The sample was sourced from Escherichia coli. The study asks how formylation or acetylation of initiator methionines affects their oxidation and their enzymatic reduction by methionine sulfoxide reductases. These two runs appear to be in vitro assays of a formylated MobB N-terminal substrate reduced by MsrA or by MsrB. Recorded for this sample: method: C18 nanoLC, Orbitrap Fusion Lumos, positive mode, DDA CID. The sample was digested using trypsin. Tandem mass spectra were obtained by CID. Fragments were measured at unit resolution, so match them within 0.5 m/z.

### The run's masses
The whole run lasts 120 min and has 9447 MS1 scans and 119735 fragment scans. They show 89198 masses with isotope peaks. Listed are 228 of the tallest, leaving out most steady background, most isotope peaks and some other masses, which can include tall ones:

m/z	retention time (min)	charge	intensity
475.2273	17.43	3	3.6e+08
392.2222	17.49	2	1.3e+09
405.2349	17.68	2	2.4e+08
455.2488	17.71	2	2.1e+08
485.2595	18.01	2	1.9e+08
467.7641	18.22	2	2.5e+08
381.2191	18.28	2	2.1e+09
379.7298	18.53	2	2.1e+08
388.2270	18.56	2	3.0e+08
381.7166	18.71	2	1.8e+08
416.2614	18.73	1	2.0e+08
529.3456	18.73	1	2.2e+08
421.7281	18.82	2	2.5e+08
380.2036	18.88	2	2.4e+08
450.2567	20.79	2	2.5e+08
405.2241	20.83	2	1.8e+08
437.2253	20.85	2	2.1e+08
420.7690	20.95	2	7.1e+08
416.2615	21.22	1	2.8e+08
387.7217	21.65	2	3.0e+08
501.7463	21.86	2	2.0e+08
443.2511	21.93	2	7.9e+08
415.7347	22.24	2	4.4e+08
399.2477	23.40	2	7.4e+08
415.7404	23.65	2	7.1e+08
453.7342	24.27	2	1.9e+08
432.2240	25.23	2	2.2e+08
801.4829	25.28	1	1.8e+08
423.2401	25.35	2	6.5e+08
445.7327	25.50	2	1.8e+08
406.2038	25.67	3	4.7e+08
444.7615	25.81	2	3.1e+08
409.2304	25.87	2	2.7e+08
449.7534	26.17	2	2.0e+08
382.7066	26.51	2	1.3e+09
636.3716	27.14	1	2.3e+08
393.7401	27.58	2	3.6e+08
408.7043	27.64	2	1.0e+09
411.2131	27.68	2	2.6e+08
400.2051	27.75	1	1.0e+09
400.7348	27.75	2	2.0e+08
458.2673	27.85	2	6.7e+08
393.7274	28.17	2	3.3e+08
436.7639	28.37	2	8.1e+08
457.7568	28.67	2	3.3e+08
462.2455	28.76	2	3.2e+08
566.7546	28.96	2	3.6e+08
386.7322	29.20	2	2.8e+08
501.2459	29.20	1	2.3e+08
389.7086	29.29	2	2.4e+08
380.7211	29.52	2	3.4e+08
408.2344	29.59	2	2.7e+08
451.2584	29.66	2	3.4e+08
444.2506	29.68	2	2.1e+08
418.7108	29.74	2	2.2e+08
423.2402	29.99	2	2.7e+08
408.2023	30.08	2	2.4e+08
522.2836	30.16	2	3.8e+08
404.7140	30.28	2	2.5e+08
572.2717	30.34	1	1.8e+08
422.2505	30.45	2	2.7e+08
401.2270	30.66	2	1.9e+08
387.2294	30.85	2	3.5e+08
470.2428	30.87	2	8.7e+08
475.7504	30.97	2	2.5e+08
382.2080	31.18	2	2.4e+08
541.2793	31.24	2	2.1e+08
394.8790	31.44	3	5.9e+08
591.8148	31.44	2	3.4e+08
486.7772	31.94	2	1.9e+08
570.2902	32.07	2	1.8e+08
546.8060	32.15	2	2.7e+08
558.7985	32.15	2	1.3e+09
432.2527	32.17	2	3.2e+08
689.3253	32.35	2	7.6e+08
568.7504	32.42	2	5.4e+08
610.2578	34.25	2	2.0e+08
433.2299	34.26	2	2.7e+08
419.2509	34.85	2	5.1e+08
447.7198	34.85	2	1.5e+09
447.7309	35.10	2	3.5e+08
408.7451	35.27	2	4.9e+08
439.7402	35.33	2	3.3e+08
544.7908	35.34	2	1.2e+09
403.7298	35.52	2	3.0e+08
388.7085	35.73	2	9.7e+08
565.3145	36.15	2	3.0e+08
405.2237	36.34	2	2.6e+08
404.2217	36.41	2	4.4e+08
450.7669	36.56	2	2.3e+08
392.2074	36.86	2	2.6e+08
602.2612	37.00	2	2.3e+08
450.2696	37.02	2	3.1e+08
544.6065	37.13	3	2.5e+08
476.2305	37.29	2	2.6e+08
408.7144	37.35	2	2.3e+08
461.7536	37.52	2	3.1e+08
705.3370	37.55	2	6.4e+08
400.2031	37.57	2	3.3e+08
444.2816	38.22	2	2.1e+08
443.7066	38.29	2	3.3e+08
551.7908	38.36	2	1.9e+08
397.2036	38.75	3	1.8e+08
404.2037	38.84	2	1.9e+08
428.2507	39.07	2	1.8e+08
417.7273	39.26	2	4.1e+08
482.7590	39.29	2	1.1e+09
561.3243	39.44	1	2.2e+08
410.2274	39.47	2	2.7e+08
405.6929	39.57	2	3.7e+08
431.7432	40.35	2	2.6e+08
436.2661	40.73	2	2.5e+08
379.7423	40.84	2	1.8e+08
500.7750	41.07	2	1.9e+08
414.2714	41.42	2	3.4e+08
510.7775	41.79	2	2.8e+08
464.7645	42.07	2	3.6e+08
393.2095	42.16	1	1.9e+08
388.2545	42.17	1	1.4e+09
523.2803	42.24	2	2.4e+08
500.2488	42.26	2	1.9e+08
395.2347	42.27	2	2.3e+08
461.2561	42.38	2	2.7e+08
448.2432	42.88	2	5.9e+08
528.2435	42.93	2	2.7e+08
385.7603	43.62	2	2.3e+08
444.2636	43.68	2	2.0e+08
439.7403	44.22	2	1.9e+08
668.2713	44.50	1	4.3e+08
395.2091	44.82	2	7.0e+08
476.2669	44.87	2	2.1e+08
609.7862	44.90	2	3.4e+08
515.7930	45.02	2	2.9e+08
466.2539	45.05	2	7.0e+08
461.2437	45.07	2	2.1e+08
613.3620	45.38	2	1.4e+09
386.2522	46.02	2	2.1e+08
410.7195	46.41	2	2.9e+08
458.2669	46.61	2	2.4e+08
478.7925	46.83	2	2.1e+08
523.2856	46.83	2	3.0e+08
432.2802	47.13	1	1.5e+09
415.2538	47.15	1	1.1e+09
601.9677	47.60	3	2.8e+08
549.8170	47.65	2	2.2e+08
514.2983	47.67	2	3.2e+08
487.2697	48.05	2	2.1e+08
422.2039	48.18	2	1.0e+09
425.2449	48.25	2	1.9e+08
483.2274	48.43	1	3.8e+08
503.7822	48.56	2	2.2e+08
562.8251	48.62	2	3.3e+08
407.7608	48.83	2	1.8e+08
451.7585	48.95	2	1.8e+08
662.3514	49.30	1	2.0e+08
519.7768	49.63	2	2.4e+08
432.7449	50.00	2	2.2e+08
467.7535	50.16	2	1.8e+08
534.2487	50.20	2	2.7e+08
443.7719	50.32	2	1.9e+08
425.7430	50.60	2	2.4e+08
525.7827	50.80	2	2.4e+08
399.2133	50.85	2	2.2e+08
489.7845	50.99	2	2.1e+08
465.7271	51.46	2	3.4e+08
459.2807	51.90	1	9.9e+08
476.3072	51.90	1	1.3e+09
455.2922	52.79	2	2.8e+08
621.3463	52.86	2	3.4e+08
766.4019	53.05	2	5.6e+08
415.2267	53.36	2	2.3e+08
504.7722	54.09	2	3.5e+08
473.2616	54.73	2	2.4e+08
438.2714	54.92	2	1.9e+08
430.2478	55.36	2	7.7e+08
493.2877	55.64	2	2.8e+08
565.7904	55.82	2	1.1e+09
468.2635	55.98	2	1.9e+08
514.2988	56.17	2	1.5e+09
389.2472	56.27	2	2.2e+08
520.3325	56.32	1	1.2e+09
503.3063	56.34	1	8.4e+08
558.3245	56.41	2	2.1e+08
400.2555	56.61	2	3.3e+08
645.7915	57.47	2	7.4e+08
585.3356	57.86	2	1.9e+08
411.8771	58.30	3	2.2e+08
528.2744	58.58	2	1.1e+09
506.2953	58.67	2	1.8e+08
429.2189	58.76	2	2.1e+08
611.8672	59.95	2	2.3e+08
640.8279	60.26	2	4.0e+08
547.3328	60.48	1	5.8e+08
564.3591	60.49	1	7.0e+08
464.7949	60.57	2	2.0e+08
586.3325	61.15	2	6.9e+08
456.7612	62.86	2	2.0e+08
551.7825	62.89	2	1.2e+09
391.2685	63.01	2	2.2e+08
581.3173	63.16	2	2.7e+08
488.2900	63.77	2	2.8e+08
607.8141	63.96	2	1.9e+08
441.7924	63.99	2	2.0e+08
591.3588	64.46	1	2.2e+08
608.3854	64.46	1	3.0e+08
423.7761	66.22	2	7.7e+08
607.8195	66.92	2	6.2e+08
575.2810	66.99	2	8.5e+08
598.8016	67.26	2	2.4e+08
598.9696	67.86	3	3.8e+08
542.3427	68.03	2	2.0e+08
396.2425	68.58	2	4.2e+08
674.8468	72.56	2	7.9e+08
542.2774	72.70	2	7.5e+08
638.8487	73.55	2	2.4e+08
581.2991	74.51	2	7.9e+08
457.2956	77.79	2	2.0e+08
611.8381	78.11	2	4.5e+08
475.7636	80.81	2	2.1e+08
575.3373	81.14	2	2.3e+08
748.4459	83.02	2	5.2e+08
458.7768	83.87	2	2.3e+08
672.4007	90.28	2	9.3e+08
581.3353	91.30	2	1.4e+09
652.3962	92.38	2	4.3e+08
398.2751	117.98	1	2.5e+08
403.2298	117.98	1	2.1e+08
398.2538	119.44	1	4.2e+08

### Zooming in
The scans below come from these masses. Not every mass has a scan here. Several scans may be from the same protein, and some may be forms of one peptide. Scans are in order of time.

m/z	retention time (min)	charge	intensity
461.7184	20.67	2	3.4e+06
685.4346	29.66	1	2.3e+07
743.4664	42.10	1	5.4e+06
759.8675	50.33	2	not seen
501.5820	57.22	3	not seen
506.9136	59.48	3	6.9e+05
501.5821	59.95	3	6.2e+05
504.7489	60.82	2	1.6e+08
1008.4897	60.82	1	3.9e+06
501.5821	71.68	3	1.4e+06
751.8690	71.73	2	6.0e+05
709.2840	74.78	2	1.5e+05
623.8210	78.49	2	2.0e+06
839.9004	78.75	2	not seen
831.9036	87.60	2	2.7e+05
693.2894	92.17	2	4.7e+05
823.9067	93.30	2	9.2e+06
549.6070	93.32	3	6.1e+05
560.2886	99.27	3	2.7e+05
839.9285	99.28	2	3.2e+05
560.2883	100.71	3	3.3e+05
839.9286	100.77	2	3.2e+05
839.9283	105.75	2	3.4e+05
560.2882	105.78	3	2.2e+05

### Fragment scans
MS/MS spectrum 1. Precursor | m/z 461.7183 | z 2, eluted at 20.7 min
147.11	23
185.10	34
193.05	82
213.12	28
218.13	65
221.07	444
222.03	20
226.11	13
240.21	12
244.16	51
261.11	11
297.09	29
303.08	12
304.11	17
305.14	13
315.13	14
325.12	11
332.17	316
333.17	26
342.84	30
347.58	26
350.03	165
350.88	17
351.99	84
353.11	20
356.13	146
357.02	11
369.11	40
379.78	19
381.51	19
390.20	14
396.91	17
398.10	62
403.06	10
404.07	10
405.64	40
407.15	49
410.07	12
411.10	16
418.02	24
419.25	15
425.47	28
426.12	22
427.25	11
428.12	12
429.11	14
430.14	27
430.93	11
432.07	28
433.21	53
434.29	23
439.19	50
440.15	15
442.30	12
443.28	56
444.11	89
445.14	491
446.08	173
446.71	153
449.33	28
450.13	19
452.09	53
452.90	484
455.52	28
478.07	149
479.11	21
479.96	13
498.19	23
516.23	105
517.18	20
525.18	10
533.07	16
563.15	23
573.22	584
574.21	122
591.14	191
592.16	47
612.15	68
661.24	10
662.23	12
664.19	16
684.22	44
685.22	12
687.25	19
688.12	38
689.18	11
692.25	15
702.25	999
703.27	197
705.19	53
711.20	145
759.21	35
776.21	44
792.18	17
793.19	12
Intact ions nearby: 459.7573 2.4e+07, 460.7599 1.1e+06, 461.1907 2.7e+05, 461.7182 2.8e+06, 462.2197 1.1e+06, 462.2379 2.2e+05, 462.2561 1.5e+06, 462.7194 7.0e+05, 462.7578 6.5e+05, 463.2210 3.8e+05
Match: GM[Dioxidation]EGAINAK
Confidence: 0.90
Source protein: Isocitrate dehydrogenase [NADP] (icd, P08200)
Matched peaks: y1 = 147.11, a2 = 193.05, y2 = 218.13, b2 = 221.07, y3 = 332.17, b3 = 350.03, b3 13C = 350.88, y7++ = 351.99, b4 = 407.15, y4 = 445.14, y4 13C = 446.08, precursor-H2O++ = 452.90, b5 = 478.07, b5 13C = 479.11, y5-H2O = 498.19, y5 = 516.23, y5 13C = 517.18, a6 = 563.15, y6 = 573.22, y6 13C = 574.21, b6 = 591.14, b6 13C = 592.16, y7-H2O = 684.22, b7-NH3 = 688.12, b7-NH3 13C = 689.18, y7 = 702.25, y7 13C = 703.27, b7 = 705.19, b8-NH3 = 759.21, b8 = 776.21

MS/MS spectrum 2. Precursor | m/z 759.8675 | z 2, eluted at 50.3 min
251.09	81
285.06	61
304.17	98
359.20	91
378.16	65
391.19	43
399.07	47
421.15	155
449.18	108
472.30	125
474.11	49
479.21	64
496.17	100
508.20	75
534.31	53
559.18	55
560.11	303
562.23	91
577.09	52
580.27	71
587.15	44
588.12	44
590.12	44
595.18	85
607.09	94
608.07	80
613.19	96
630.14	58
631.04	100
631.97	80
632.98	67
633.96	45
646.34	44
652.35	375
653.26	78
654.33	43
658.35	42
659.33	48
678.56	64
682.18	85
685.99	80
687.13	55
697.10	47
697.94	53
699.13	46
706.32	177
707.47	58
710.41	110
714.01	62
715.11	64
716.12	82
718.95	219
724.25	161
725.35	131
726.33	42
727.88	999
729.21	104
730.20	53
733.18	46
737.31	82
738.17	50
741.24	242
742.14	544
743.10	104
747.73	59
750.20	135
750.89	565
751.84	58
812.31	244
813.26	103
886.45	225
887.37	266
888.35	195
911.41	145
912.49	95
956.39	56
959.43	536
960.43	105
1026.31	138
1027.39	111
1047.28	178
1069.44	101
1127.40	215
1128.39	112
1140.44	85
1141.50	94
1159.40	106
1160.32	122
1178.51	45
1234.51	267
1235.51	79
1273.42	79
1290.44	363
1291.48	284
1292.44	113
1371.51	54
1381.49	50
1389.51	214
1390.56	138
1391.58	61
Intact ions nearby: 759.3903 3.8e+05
Match: HM[Oxidation]GW[Dioxidation]TEAADLIVK
Confidence: 0.85
Source protein: Isocitrate dehydrogenase [NADP] (icd, P08200)
Matched peaks: b2 = 285.06, y3 = 359.20, y4 = 472.30, b4 = 560.11, y5 = 587.15, y6 = 658.35, y7 = 729.21, y7 13C = 730.20, precursor-H2O++ = 750.89, y9 = 959.43, y9 13C = 960.43, b9 = 1047.28, b10 = 1160.32, y11 = 1234.51, y11 13C = 1235.51, b11 = 1273.42, y12 = 1381.49

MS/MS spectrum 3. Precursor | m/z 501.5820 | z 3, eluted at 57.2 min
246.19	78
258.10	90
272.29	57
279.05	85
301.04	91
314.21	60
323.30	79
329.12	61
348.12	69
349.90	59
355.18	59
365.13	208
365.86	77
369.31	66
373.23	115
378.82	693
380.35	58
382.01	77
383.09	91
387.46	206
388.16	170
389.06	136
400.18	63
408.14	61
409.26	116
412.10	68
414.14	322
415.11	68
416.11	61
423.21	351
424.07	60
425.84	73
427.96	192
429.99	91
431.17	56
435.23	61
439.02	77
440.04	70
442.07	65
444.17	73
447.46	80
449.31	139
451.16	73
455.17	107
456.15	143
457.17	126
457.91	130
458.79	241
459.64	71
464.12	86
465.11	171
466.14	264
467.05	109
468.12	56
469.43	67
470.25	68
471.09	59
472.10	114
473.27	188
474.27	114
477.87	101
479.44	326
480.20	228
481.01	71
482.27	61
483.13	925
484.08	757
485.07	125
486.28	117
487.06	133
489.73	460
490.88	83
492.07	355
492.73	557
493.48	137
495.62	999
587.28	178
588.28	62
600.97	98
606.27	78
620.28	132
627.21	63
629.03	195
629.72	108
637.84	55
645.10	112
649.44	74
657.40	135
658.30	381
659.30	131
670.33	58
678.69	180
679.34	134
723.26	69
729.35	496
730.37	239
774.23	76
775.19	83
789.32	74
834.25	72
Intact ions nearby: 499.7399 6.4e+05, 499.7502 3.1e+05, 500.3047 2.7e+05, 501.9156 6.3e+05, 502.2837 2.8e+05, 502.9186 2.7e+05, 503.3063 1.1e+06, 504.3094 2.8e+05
Match: HM[Oxidation]GW[Oxidation]TEAADLIVK
Confidence: 0.50
Close rivals: H[Oxidation]M[Oxidation]GWTEAADLIVK (prob. 0.20)
Same sequence; the site is what is uncertain.
Source protein: Isocitrate dehydrogenase [NADP] (icd, P08200), if the peptide is right
Matched peaks for the leading candidate: y2 = 246.19, y7++ = 365.13, b7-H2O++ = 414.14, b7++ = 423.21, y8++ = 429.99, b8++ = 458.79, precursor-H2O+++ = 495.62, y5 = 587.28, y5 13C = 588.28, b5 = 645.10, y6 = 658.30, y6 13C = 659.30, b12++ = 678.69, y7 = 729.35, y7 13C = 730.37, b6 = 774.23

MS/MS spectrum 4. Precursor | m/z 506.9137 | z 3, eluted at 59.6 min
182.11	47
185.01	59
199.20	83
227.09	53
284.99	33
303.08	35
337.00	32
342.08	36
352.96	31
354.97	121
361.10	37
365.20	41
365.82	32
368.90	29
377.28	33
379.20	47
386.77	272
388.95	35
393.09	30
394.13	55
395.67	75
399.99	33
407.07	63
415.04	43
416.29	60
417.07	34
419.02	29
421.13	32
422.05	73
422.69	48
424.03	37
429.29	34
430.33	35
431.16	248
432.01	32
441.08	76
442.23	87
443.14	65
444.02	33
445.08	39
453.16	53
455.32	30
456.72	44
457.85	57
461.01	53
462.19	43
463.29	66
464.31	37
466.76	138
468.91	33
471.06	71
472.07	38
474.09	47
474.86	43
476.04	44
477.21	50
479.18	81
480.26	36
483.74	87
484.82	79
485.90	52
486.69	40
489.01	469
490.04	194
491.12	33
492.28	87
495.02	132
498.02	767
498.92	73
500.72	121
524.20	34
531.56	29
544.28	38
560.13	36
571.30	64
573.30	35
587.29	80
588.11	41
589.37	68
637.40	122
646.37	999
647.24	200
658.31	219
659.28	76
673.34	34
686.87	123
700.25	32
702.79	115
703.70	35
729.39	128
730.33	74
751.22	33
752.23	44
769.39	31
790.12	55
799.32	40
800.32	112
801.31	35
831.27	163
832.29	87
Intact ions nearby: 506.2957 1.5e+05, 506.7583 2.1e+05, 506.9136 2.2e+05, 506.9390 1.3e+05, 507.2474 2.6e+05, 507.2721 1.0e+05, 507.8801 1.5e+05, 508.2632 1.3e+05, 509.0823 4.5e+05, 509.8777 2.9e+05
The same neutral mass as scan 2, at another charge, but 9 min later. Recurring here: that scan's b2, b4, y5, y6 and y7.
Match: HM[Oxidation]GW[Dioxidation]TEAADLIVK
Confidence: 0.85
Close rivals: H[Oxidation]MGW[Dioxidation]TEAADLIVK (prob. 0.05)
Same sequence; the site is what is uncertain.
Source protein: Isocitrate dehydrogenase [NADP] (icd, P08200)
Matched peaks for the leading candidate: b2 = 284.99, b6-H2O++ = 386.77, b7++ = 431.16, b8++ = 466.76, b4 = 560.13, y5 = 587.29, y5 13C = 588.11, b11++ = 637.40, y6 = 658.31, y6 13C = 659.28, b12++ = 686.87, y7 = 729.39, y7 13C = 730.33

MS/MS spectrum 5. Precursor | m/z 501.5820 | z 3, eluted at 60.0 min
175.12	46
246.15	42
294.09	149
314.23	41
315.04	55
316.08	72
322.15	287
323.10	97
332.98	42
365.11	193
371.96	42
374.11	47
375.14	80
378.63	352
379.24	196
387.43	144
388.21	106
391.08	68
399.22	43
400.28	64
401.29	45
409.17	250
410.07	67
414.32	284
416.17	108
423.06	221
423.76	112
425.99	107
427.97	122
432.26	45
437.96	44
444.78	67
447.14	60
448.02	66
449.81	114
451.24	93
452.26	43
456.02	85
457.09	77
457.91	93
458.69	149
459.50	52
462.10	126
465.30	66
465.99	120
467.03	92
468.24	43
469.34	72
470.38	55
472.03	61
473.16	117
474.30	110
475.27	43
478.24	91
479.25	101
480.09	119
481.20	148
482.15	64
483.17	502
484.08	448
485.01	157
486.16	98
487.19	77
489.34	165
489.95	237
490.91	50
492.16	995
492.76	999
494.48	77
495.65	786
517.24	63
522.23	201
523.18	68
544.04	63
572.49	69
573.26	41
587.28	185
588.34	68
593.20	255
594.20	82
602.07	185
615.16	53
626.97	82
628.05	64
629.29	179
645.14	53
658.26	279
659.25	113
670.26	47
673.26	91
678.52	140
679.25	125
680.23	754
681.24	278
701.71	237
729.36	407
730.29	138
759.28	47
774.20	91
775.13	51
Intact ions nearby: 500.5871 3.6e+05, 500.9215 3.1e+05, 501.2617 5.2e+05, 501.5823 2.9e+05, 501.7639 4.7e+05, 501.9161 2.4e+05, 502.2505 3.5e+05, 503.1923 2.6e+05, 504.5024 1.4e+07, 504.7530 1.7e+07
Relative to scan 4, the neutral mass is about 16.00 Da lighter. Shared peaks include scan 4's y5, y6 and y7. Shifted by that mass, divided by the ion's charge: scan 4's b4 to 544.04, b7++ to 423.06, b8++ to 458.69, b11++ to 629.29.
Match: HM[Oxidation]GW[Oxidation]TEAADLIVK
Confidence: 0.65
Close rivals: H[Oxidation]M[Oxidation]GWTEAADLIVK (prob. 0.25)
Same sequence; the site is what is uncertain.
Source protein: Isocitrate dehydrogenase [NADP] (icd, P08200)
Matched peaks for the leading candidate: y2 = 246.15, y7++ = 365.11, b6-H2O++ = 378.63, b7++ = 423.06, b8++ = 458.69, precursor-H2O+++ = 495.65, b4 = 544.04, y5 = 587.28, y5 13C = 588.34, b11++ = 629.29, b5 = 645.14, y6 = 658.26, y6 13C = 659.25, y7 = 729.36, y7 13C = 730.29, b6 = 774.20, b6 13C = 775.13

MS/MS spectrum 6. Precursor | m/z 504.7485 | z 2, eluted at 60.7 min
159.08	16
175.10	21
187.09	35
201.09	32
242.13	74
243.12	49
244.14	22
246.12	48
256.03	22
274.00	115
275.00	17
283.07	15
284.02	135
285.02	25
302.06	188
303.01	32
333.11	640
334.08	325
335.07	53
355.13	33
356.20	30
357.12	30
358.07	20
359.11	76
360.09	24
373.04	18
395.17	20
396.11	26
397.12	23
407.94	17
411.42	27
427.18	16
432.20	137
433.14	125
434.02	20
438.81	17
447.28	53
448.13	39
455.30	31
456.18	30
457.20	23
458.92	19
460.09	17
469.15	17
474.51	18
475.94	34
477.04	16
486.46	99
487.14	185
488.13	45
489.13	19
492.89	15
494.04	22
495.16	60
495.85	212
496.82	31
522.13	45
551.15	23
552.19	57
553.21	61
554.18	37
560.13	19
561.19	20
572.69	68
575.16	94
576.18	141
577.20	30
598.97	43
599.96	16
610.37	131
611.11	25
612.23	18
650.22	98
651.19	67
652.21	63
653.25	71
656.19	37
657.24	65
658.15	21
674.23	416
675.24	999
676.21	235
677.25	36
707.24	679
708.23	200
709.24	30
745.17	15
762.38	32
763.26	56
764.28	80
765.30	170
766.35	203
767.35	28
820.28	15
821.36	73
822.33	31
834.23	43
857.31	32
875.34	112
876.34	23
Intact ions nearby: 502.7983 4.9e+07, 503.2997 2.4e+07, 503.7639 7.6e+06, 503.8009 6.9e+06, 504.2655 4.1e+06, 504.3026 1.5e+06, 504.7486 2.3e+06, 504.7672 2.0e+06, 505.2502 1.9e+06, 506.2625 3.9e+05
Match: DWGYQLAR
Confidence: 0.99
Source protein: Isocitrate dehydrogenase [NADP] (icd, P08200)
Matched peaks: y1 = 175.10, y2 = 246.12, a2 = 274.00, b2-H2O = 284.02, b2 = 302.06, y4 = 487.14, y4 13C = 488.13, precursor-H2O++ = 495.85, b4 = 522.13, y5 = 650.22, y6 = 707.24, y6 13C = 708.23, b6 = 763.26, b7 = 834.23, y7-H2O = 875.34

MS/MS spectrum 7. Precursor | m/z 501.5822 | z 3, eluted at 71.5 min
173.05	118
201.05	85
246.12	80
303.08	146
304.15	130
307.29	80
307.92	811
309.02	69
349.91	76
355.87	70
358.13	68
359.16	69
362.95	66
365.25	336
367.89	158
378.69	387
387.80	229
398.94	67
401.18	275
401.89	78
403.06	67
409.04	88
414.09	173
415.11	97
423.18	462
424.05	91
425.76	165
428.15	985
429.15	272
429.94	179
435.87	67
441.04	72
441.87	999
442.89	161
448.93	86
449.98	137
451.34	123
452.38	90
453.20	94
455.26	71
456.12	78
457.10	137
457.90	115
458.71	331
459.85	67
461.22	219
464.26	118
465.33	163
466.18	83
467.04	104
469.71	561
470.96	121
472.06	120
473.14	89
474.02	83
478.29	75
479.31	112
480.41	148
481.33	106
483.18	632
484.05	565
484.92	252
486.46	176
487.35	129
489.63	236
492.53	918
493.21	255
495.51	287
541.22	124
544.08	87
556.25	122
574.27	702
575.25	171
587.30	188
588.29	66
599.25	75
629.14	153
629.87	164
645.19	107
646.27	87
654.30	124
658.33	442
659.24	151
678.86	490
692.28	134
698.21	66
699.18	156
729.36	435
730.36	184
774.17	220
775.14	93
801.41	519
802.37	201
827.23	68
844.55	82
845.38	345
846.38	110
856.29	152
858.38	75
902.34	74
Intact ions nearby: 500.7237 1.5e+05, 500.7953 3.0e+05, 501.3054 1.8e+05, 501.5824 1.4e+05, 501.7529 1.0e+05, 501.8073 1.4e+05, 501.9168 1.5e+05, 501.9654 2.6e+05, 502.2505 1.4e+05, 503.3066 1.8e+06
Match: HM[Oxidation]GW[Oxidation]TEAADLIVK
Confidence: 0.45
Close rivals: H[Oxidation]M[Oxidation]GWTEAADLIVK (prob. 0.25)
Same sequence; the site is what is uncertain.
Source protein: Isocitrate dehydrogenase [NADP] (icd, P08200), if the peptide is right
Matched peaks for the leading candidate: y2 = 246.12, y3 = 359.16, y7++ = 365.25, b6-H2O++ = 378.69, b6++ = 387.80, b7++ = 423.18, y4-NH3 = 455.26, b8++ = 458.71, y9++ = 480.41, b4 = 544.08, y5 = 587.30, y5 13C = 588.29, b11++ = 629.14, b5 = 645.19, y6 = 658.33, y6 13C = 659.24, b12++ = 678.86, y7 = 729.36, y7 13C = 730.36, b6 = 774.17, b6 13C = 775.14, b7-H2O = 827.23, b7 = 845.38, b7 13C = 846.38, y8 = 858.38

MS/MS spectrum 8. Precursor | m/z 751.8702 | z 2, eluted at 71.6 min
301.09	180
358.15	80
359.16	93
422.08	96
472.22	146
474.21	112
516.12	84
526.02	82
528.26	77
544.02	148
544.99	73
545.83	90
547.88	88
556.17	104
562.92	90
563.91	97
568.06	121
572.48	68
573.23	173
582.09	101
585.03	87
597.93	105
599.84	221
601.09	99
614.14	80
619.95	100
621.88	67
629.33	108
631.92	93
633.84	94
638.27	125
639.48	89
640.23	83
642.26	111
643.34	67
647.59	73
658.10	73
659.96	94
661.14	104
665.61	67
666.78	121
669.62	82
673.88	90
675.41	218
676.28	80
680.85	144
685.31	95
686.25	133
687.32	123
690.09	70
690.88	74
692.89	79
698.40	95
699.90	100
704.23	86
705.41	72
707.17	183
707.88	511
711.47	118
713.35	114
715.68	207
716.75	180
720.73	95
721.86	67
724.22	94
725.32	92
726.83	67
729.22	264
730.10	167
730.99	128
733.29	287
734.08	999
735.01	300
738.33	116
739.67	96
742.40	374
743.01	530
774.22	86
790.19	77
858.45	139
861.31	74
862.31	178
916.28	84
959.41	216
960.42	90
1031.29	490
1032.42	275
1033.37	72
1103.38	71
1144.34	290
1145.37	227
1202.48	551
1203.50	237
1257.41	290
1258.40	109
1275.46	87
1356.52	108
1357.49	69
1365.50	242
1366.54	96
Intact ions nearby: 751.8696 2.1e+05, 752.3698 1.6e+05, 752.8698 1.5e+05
Relative to scan 2, the neutral mass is about 15.99 Da lighter. Shared peaks include scan 2's y3, y4, y7 and y9. Shifted by that mass: that scan's b4 to 544.02, b9 to 1031.29, b10 to 1144.34, b11 to 1257.41, y12 to 1365.50.
Match: HM[Dioxidation]GWTEAADLIVK
Confidence: 0.90
Source protein: Isocitrate dehydrogenase [NADP] (icd, P08200)
Matched peaks: b2 = 301.09, b3 = 358.15, y3 = 359.16, y4 = 472.22, a4 = 516.12, b4-H2O = 526.02, b4 = 544.02, y6-H2O = 640.23, y7 = 729.22, precursor-H2O++ = 743.01, b6 = 774.22, y8 = 858.45, b8 = 916.28, y9 = 959.41, y9 13C = 960.42, b9 = 1031.29, b9 13C = 1032.42, b10 = 1144.34, b10 13C = 1145.37, y11 = 1202.48, y11 13C = 1203.50, b11 = 1257.41, b11 13C = 1258.40, b12 = 1356.52, b12 13C = 1357.49, y12 = 1365.50, y12 13C = 1366.54

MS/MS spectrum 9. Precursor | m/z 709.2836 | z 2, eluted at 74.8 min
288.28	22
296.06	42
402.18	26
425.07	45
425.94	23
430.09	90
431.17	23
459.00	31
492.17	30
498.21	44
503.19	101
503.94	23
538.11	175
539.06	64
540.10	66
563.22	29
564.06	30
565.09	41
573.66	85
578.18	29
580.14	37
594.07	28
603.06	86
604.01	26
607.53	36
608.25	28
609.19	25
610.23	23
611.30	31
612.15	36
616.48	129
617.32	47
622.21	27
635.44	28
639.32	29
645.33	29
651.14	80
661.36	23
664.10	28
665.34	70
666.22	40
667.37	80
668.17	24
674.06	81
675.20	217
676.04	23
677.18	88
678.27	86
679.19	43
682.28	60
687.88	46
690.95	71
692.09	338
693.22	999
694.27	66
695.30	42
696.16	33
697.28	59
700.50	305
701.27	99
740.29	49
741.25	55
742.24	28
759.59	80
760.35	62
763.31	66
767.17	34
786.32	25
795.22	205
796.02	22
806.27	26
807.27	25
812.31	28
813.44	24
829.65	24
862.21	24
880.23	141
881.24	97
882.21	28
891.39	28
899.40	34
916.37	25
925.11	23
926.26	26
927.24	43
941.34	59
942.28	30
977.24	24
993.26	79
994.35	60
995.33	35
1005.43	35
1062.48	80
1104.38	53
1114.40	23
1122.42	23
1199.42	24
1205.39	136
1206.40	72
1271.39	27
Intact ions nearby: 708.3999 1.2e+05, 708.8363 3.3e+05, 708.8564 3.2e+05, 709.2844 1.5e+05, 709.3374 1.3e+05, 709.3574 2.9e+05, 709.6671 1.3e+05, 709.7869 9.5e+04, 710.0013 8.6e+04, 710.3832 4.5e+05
Match: C[Carbamidomethyl]SEFGDAIIENM[Dioxidation]
Confidence: 0.40
Source protein: Isocitrate dehydrogenase [NADP] (icd, P08200), if the peptide is right
Matched peaks: y2 = 296.06, y3 = 425.07, y4 = 538.11, y4 13C = 539.06, b5-H2O = 563.22, y5 = 651.14, precursor-H2O++ = 700.50, b7 = 767.17, b8-H2O = 862.21, b8 = 880.23, b8 13C = 881.24, b9 = 993.26, b9 13C = 994.35, b10-H2O = 1104.38, b10 = 1122.42

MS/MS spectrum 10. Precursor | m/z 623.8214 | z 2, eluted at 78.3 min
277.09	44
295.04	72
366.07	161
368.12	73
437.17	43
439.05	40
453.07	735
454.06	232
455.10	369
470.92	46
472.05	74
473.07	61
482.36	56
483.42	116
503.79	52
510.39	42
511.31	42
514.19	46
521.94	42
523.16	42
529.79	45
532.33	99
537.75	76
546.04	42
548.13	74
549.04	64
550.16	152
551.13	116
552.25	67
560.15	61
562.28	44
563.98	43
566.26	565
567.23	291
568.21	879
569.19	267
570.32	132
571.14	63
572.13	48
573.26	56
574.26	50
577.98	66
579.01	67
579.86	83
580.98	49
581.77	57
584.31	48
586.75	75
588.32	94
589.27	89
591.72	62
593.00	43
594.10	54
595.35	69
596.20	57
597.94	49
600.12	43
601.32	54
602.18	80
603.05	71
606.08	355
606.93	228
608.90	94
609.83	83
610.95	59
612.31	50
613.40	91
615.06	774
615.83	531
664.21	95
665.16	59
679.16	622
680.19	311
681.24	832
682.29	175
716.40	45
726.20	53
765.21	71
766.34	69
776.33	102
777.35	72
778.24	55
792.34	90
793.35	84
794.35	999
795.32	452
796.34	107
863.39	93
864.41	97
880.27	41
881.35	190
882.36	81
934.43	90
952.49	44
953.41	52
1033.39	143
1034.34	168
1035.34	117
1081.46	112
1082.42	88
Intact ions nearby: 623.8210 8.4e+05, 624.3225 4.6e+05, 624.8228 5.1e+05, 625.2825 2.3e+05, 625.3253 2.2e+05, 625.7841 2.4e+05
Match: VNPGSIILSAEM[Oxidation]
Confidence: 0.99
Source protein: Isocitrate dehydrogenase [NADP] (icd, P08200)
Matched peaks: y2 = 295.04, y3 = 366.07, b4 = 368.12, b5-H2O = 437.17, y4 = 453.07, y4 13C = 454.06, b5 = 455.10, y5-H2O = 548.13, b6-H2O = 550.16, y5 = 566.26, b6 = 568.21, b6 13C = 569.19, precursor-H2O++ = 615.06, b7-NH3 = 664.21, y6 = 679.16, y6 13C = 680.19, b7 = 681.24, b7 13C = 682.29, b8-H2O = 776.33, y7 = 792.34, b8 = 794.35, b8 13C = 795.32, b9-H2O = 863.39, b9-NH3 = 864.41, b9 = 881.35, b9 13C = 882.36, b10-H2O = 934.43, b10 = 952.49, y10 = 1033.39, b11 = 1081.46, b11 13C = 1082.42

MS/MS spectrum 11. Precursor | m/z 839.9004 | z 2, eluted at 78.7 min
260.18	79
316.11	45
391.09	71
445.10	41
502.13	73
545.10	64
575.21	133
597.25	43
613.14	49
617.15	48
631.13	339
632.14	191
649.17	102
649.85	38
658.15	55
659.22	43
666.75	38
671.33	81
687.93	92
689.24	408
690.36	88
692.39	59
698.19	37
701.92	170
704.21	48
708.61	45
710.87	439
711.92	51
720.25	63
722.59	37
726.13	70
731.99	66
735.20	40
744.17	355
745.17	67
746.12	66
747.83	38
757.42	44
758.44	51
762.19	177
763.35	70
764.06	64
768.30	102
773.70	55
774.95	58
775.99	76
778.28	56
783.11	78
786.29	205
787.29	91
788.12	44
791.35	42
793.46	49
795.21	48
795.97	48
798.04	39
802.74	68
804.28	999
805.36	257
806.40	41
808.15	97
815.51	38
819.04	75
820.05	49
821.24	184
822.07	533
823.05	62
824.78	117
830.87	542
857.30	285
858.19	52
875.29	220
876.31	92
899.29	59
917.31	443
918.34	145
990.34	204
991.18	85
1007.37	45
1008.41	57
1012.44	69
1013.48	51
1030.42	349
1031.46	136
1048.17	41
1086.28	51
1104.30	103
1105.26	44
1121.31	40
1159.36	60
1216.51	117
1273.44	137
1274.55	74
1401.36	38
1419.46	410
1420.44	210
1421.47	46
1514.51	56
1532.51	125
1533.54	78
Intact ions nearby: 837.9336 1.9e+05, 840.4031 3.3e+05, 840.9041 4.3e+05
Match: EEFGGELIDGGPW[Dioxidation]LK
Confidence: 0.85
Source protein: Isocitrate dehydrogenase [NADP] (icd, P08200)
Matched peaks: y2 = 260.18, b4-H2O = 445.10, b5-H2O = 502.13, y4 = 575.21, b6-H2O = 631.13, b6 = 649.17, y6 = 689.24, y6 13C = 690.36, y13-H2O++ = 701.92, y13++ = 710.87, b7-H2O = 744.17, b7-H2O 13C = 745.17, b7 = 762.19, b7 13C = 763.35, y7-H2O = 786.29, y7-H2O 13C = 787.29, y7 = 804.28, y7 13C = 805.36, precursor-H2O++ = 830.87, b8-H2O = 857.30, b8-H2O 13C = 858.19, b8 = 875.29, b8 13C = 876.31, y8-H2O = 899.29, y8 = 917.31, y8 13C = 918.34, b9 = 990.34, b9 13C = 991.18, y9-H2O = 1012.44, y9 = 1030.42, y9 13C = 1031.46, b11-H2O = 1086.28, b11 = 1104.30, b11 13C = 1105.26, y11 = 1216.51, y12 = 1273.44, y12 13C = 1274.55, b13-H2O = 1401.36, b13 = 1419.46, b13 13C = 1420.44, b14-H2O = 1514.51, b14 = 1532.51, b14 13C = 1533.54

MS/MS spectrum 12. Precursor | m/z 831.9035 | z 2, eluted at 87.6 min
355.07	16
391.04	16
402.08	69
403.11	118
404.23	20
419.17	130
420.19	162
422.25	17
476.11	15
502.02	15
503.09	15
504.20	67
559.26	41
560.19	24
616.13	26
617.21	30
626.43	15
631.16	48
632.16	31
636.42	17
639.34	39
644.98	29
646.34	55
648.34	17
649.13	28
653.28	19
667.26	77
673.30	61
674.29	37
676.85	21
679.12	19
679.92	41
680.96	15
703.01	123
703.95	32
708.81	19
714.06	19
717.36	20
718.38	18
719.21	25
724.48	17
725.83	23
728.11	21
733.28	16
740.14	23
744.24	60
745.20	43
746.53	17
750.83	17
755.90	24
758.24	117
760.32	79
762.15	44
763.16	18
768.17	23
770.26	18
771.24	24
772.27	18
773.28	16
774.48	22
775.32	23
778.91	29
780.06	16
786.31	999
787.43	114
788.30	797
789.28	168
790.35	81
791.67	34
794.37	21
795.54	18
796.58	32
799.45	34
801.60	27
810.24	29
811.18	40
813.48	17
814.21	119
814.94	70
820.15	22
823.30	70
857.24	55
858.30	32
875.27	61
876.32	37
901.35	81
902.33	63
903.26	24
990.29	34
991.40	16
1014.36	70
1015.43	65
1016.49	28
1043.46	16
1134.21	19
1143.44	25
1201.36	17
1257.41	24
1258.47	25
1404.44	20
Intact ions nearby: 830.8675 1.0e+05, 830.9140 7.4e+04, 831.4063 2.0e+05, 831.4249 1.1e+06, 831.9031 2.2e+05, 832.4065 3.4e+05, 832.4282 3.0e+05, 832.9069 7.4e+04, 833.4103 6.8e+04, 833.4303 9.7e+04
Against scan 11, this peptide measures about 15.99 Da lighter. Recurring here: that scan's b6, b7, b8 and b9. Moved by the same mass: scan 11's y4 to 559.26, y6 to 673.30, y7 to 788.30, y8 to 901.35, y9 to 1014.36.
Match: EEFGGELIDGGPW[Oxidation]LK
Confidence: 0.65
Close rivals: EEFGGELIDGGP[Oxidation]WLK (prob. 0.10)
Same sequence; the site is what is uncertain.
Source protein: Isocitrate dehydrogenase [NADP] (icd, P08200), if the peptide is right
Matched peaks for the leading candidate: y4 = 559.26, b6-H2O = 631.16, b6 = 649.13, y6 = 673.30, y13++ = 703.01, b7-H2O = 744.24, y14-H2O++ = 758.24, b7 = 762.15, b7 13C = 763.16, y7-NH3 = 771.24, y7 = 788.30, y7 13C = 789.28, b8-H2O = 857.24, b8-H2O 13C = 858.30, b8 = 875.27, b8 13C = 876.32, y8 = 901.35, b9 = 990.29, b9 13C = 991.40, y9 = 1014.36, y10 = 1143.44

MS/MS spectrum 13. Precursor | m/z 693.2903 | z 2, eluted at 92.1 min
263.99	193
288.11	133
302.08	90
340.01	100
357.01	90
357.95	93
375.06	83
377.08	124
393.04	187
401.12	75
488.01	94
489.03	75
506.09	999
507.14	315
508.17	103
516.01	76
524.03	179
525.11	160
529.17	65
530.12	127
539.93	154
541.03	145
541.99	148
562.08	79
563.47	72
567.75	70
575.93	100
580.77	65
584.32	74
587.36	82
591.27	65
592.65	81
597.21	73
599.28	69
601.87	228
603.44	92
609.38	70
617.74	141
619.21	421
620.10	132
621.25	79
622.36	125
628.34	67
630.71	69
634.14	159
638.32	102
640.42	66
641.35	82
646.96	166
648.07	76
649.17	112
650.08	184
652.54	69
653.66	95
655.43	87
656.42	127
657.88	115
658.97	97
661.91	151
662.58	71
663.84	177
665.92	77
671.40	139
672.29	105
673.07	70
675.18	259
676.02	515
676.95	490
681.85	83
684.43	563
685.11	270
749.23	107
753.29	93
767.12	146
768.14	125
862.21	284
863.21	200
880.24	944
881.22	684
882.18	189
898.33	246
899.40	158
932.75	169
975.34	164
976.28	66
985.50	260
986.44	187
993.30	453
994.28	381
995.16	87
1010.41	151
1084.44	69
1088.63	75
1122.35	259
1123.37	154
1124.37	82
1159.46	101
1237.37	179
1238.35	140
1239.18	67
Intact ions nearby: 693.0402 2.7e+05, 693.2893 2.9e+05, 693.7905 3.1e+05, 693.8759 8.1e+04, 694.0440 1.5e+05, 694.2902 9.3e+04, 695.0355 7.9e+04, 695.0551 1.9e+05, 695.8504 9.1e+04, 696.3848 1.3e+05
Match: C[Carbamidomethyl]SEFGDAIIENM
Confidence: 0.99
Source protein: Isocitrate dehydrogenase [NADP] (icd, P08200)
Matched peaks: y2 = 263.99, y3-H2O = 375.06, b3 = 377.08, y3 = 393.04, y4 = 506.09, y4 13C = 507.14, b4 = 524.03, y5 = 619.21, y5 13C = 620.10, precursor-H2O++ = 684.43, b7-H2O = 749.23, b7 = 767.12, y8 or b8-H2O = 862.21, b8 = 880.24, b8 13C = 881.22, b9-H2O = 975.34, b9-H2O 13C = 976.28, b9 = 993.30, b10 = 1122.35, b10 13C = 1123.37

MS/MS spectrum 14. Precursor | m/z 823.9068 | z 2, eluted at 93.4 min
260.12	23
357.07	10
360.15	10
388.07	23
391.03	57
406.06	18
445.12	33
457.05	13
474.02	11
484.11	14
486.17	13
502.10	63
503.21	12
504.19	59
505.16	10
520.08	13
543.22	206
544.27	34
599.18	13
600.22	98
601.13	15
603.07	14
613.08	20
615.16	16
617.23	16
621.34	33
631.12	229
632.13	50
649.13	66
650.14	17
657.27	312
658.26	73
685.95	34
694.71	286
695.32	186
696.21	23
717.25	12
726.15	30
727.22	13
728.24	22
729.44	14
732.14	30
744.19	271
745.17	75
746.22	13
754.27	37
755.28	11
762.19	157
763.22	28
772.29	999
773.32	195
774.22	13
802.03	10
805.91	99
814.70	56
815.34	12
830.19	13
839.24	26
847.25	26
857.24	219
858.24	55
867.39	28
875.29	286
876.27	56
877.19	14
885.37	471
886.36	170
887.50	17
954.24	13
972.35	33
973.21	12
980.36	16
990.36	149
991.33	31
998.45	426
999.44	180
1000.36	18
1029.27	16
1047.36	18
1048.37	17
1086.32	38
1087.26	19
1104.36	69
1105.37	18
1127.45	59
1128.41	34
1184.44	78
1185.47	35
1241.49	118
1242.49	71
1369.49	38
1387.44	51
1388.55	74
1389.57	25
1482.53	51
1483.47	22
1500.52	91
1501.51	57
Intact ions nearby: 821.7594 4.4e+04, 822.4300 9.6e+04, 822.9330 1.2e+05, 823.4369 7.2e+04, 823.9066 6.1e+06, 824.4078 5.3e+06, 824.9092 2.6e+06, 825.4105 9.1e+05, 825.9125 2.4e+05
Against scan 11, the neutral mass is about 31.99 Da lighter. Recurring here: that scan's b6, b7, b8, b9, b11 and y2. Moved by the same mass: scan 11's b13 to 1387.44, b14 to 1500.52, y4 to 543.22, y6 to 657.27, y7 to 772.29.
Match: EEFGGELIDGGPWLK
Confidence: 0.99
Source protein: Isocitrate dehydrogenase [NADP] (icd, P08200)
Matched peaks: y2 = 260.12, b3-H2O = 388.07, b4-H2O = 445.12, b5-H2O = 502.10, b5-H2O 13C = 503.21, y4 = 543.22, y4 13C = 544.27, y5 = 600.22, y5 13C = 601.13, y12++ = 621.34, b6-H2O = 631.12, b6 = 649.13, b6 13C = 650.14, y6 = 657.27, y6 13C = 658.26, y13++ = 694.71, b7-H2O = 744.19, b7-H2O 13C = 745.17, y7-H2O = 754.27, b7 = 762.19, b7 13C = 763.22, y7 = 772.29, y7 13C = 773.32, b8-H2O = 857.24, b8-H2O 13C = 858.24, y8-H2O = 867.39, b8 = 875.29, b8 13C = 876.27, y8 = 885.37, y8 13C = 886.36, b9-H2O = 972.35, b9-H2O 13C = 973.21, b9 = 990.36, b9 13C = 991.33, y9 = 998.45, y9 13C = 999.44, b10 = 1047.36, b11-H2O = 1086.32, b11-H2O 13C = 1087.26, b11 = 1104.36, b11 13C = 1105.37, y10 = 1127.45, y10 13C = 1128.41, y12 = 1241.49, y12 13C = 1242.49, b13-H2O = 1369.49, b13 = 1387.44, y13 = 1388.55, y13 13C = 1389.57, b14-H2O = 1482.53, b14-H2O 13C = 1483.47, b14 = 1500.52, b14 13C = 1501.51

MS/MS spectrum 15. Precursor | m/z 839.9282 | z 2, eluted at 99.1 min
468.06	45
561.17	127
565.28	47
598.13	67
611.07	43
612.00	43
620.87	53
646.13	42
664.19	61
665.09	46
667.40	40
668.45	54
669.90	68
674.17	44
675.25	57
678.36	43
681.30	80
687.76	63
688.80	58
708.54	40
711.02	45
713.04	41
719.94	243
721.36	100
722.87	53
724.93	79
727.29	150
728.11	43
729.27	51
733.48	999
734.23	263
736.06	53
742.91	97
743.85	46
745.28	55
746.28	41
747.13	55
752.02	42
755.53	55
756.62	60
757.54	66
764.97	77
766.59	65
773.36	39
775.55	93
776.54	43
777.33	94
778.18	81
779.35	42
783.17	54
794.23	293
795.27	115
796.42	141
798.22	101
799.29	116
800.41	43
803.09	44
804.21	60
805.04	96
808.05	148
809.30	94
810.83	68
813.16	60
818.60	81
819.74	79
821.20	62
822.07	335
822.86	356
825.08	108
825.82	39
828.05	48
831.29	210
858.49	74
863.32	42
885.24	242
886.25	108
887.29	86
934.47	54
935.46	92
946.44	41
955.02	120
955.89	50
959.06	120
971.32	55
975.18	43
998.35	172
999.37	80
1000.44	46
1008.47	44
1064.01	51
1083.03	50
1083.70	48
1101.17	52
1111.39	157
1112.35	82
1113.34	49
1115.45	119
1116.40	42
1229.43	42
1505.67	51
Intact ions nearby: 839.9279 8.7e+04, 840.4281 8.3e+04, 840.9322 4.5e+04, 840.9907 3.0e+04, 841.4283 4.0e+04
Relative to scan 10, this peptide measures about 432.21 Da heavier. The peaks in common include scan 10's b7 and b8. Shifted by that mass: scan 10's y2 to 727.29 (y5 here), y3 to 798.22 (y6 here), y4 to 885.24 (y7 here), y5 to 998.35 (y8 here), y6 to 1111.39 (y9 here).
Match: VNPGSIILSAEM[Oxidation]M[Dioxidation]LR
Confidence: 0.85
Source protein: Isocitrate dehydrogenase [NADP] (icd, P08200)
Matched peaks: y4 = 598.13, b7-NH3 = 664.19, b7 = 681.30, y5 = 727.29, y5 13C = 728.11, y13++ = 733.48, b8-NH3 = 777.33, b8 = 794.23, b8 13C = 795.27, y6 = 798.22, b9-H2O = 863.32, y7 = 885.24, y7 13C = 886.25, b10-H2O = 934.47, b10-NH3 = 935.46, y8 = 998.35, y8 13C = 999.37, y9 = 1111.39, y9 13C = 1112.35

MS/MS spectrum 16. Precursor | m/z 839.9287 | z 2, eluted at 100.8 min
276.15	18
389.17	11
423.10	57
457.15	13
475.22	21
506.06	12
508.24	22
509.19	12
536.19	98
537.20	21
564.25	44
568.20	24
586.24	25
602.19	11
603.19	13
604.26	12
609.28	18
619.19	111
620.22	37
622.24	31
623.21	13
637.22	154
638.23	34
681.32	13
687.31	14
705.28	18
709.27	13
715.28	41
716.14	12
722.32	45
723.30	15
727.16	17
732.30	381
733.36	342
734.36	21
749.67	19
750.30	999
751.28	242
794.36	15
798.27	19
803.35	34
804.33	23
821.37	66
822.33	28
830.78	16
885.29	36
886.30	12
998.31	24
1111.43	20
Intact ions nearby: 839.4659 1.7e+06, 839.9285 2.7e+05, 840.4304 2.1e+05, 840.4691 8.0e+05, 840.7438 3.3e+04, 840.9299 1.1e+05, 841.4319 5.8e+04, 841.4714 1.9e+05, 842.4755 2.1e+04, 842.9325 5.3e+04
Match: VNPGSIILSAEM[Dioxidation]M[Oxidation]LR
Confidence: 0.40
Source protein: Isocitrate dehydrogenase [NADP] (icd, P08200), if the peptide is right
Matched peaks: b6 = 568.20, y7 = 885.29, y7 13C = 886.30, y8 = 998.31

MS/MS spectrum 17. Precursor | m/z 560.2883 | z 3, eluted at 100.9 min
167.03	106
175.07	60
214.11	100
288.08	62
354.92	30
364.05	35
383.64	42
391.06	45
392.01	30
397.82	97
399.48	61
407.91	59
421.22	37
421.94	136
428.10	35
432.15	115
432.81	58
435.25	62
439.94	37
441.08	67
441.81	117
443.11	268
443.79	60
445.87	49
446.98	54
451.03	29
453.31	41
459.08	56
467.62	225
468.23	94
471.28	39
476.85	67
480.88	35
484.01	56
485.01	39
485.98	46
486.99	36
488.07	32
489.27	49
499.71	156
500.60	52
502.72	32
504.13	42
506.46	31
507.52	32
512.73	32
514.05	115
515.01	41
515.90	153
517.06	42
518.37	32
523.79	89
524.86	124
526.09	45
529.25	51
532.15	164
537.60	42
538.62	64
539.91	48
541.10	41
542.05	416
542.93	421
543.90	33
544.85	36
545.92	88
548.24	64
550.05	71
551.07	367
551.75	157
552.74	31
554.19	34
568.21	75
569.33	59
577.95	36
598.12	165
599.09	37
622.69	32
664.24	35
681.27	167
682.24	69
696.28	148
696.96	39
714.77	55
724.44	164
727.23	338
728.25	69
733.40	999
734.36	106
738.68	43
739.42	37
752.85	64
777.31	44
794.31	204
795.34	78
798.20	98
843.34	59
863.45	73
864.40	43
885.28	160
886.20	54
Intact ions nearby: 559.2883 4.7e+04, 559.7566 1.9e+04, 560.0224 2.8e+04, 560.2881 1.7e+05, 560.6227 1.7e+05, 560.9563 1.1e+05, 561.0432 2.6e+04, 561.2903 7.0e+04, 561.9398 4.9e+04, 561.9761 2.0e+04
The same neutral mass as scan 15, at another charge, but 2 min later. A modification may sit on another residue here, which would move the fragments between the two sites. Shared peaks include that scan's b7, b8, y4, y5, y6, y7 and y13++.
Match: VNPGSIILSAEM[Dioxidation]M[Oxidation]LR
Confidence: 0.90
Source protein: Isocitrate dehydrogenase [NADP] (icd, P08200)
Matched peaks: y1 = 175.07, b2 = 214.11, y2 = 288.08, b8++ = 397.82, b9-H2O++ = 432.15, y7++ = 443.11, y8++ = 499.71, b6 = 568.21, y4 = 598.12, y4 13C = 599.09, b7 = 681.27, b7 13C = 682.24, b13++ = 696.28, y13-H2O++ = 724.44, y5 = 727.23, y5 13C = 728.25, y13++ = 733.40, b8 = 794.31, b8 13C = 795.34, y6 = 798.20, y7 = 885.28, y7 13C = 886.20

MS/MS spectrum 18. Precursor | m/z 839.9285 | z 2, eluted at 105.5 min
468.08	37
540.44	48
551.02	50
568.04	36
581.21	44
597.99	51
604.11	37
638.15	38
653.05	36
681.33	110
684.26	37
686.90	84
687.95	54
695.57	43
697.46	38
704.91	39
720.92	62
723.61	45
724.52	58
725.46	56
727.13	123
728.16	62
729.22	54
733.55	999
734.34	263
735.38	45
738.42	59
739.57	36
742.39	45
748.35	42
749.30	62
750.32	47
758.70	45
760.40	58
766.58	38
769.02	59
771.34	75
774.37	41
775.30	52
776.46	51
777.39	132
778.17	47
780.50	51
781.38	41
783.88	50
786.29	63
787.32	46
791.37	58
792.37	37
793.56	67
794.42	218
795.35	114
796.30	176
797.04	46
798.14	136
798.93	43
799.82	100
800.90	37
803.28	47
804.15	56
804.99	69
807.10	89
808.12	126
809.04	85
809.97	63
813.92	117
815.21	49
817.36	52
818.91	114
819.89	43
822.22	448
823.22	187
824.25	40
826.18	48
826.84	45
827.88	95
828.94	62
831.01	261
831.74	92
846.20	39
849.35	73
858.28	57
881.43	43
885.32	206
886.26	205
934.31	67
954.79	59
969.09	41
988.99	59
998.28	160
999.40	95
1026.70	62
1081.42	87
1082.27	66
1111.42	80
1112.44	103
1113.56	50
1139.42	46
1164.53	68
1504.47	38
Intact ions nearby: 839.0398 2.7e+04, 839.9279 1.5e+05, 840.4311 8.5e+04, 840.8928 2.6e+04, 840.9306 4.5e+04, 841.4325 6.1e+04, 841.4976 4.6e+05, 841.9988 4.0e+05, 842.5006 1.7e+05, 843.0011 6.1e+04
Same precursor as scan 15, but 6 min later. The peaks in common include that scan's b8, y4, y5, y6, y7, y8, y9 and y13++.
Match: VNPGSIILSAEM[Oxidation]M[Dioxidation]LR
Confidence: 0.85
Source protein: Isocitrate dehydrogenase [NADP] (icd, P08200)
Matched peaks: b6 = 568.04, y4 = 597.99, b7 = 681.33, y5 = 727.13, y5 13C = 728.16, y13++ = 733.55, b8-NH3 = 777.39, b8 = 794.42, b8 13C = 795.35, y6 = 798.14, precursor-H2O++ = 831.01, b9 = 881.43, y7 = 885.32, b10-H2O = 934.31, y8 = 998.28, y8 13C = 999.40, b11 = 1081.42, b11 13C = 1082.27, y9 = 1111.42, b14 = 1504.47

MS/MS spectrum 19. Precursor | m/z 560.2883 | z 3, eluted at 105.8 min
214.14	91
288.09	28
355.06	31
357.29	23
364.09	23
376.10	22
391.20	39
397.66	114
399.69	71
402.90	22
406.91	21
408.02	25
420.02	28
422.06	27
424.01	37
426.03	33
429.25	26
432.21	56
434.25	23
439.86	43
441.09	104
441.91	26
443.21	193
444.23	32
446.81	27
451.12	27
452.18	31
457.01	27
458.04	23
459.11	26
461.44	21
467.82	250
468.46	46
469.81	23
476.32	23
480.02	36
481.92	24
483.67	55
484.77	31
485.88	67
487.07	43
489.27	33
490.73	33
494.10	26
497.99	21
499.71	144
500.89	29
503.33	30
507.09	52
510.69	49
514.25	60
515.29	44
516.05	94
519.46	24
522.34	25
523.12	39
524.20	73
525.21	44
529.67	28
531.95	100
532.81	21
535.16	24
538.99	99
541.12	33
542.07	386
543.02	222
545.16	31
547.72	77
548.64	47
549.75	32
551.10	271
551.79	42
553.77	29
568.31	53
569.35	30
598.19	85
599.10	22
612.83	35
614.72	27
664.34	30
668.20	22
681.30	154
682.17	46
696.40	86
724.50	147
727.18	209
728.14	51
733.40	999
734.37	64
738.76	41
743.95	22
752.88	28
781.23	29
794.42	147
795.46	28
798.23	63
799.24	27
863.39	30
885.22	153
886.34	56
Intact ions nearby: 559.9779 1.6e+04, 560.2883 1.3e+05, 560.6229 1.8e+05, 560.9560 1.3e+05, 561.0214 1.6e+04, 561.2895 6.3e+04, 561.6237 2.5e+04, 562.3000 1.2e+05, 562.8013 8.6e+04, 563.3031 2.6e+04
Same precursor as scan 17, but 5 min later. A modification may sit on another residue here, which would move the fragments between the two sites. Shared peaks include scan 17's y2, y4, y5, y6, y7, y7++, y8++ and y13++.
Match: VNPGSIILSAEM[Oxidation]M[Dioxidation]LR
Confidence: 0.90
Source protein: Isocitrate dehydrogenase [NADP] (icd, P08200)
Matched peaks: b2 = 214.14, y2 = 288.09, b8++ = 397.66, b9++ = 441.09, y7++ = 443.21, y3 = 451.12, b10-H2O++ = 467.82, y8++ = 499.71, b6 = 568.31, y4 = 598.19, y4 13C = 599.10, b7 = 681.30, b7 13C = 682.17, b13++ = 696.40, y13-H2O++ = 724.50, y5 = 727.18, y5 13C = 728.14, y13++ = 733.40, b8 = 794.42, b8 13C = 795.46, y6 = 798.23, y6 13C = 799.24, y7 = 885.22, y7 13C = 886.34

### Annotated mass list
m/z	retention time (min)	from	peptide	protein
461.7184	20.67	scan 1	GM[Dioxidation]EGAINAK	icd
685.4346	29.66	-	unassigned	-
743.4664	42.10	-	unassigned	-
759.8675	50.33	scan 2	HM[Oxidation]GW[Dioxidation]TEAADLIVK	icd
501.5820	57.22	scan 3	HM[Oxidation]GW[Oxidation]TEAADLIVK (only a guess)	icd, if the peptide is right
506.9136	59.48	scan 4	HM[Oxidation]GW[Dioxidation]TEAADLIVK (site uncertain)	icd
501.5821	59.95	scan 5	HM[Oxidation]GW[Oxidation]TEAADLIVK (site uncertain)	icd
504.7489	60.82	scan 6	DWGYQLAR	icd
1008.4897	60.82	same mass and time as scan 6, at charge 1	DWGYQLAR	icd
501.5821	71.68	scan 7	HM[Oxidation]GW[Oxidation]TEAADLIVK (only a guess)	icd, if the peptide is right
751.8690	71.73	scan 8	HM[Dioxidation]GWTEAADLIVK	icd
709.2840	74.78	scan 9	C[Carbamidomethyl]SEFGDAIIENM[Dioxidation] (only a guess)	icd, if the peptide is right
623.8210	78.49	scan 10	VNPGSIILSAEM[Oxidation]	icd
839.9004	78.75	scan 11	EEFGGELIDGGPW[Dioxidation]LK	icd
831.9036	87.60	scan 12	EEFGGELIDGGPW[Oxidation]LK (uncertain)	icd, if the peptide is right
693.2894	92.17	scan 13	C[Carbamidomethyl]SEFGDAIIENM	icd
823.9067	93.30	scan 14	EEFGGELIDGGPWLK	icd
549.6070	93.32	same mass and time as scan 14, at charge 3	EEFGGELIDGGPWLK	icd
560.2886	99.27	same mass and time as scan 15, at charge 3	VNPGSIILSAEM[Oxidation]M[Dioxidation]LR	icd
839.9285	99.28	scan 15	VNPGSIILSAEM[Oxidation]M[Dioxidation]LR	icd
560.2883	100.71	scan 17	VNPGSIILSAEM[Dioxidation]M[Oxidation]LR	icd
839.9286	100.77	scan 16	VNPGSIILSAEM[Dioxidation]M[Oxidation]LR (only a guess)	icd, if the peptide is right
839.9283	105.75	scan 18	VNPGSIILSAEM[Oxidation]M[Dioxidation]LR	icd
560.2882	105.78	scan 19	VNPGSIILSAEM[Oxidation]M[Dioxidation]LR	icd

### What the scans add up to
- Scans 1, 2, 4, 5, 6, 8, 10, 11, 13, 14, 15, 17, 18 and 19: 7 peptides of Isocitrate dehydrogenase [NADP] (icd, P08200). These scans cover residues 243-265, 351-387 and 405-416 of its 416 residues. Scans 3, 7, 9, 12 and 16 may belong here too.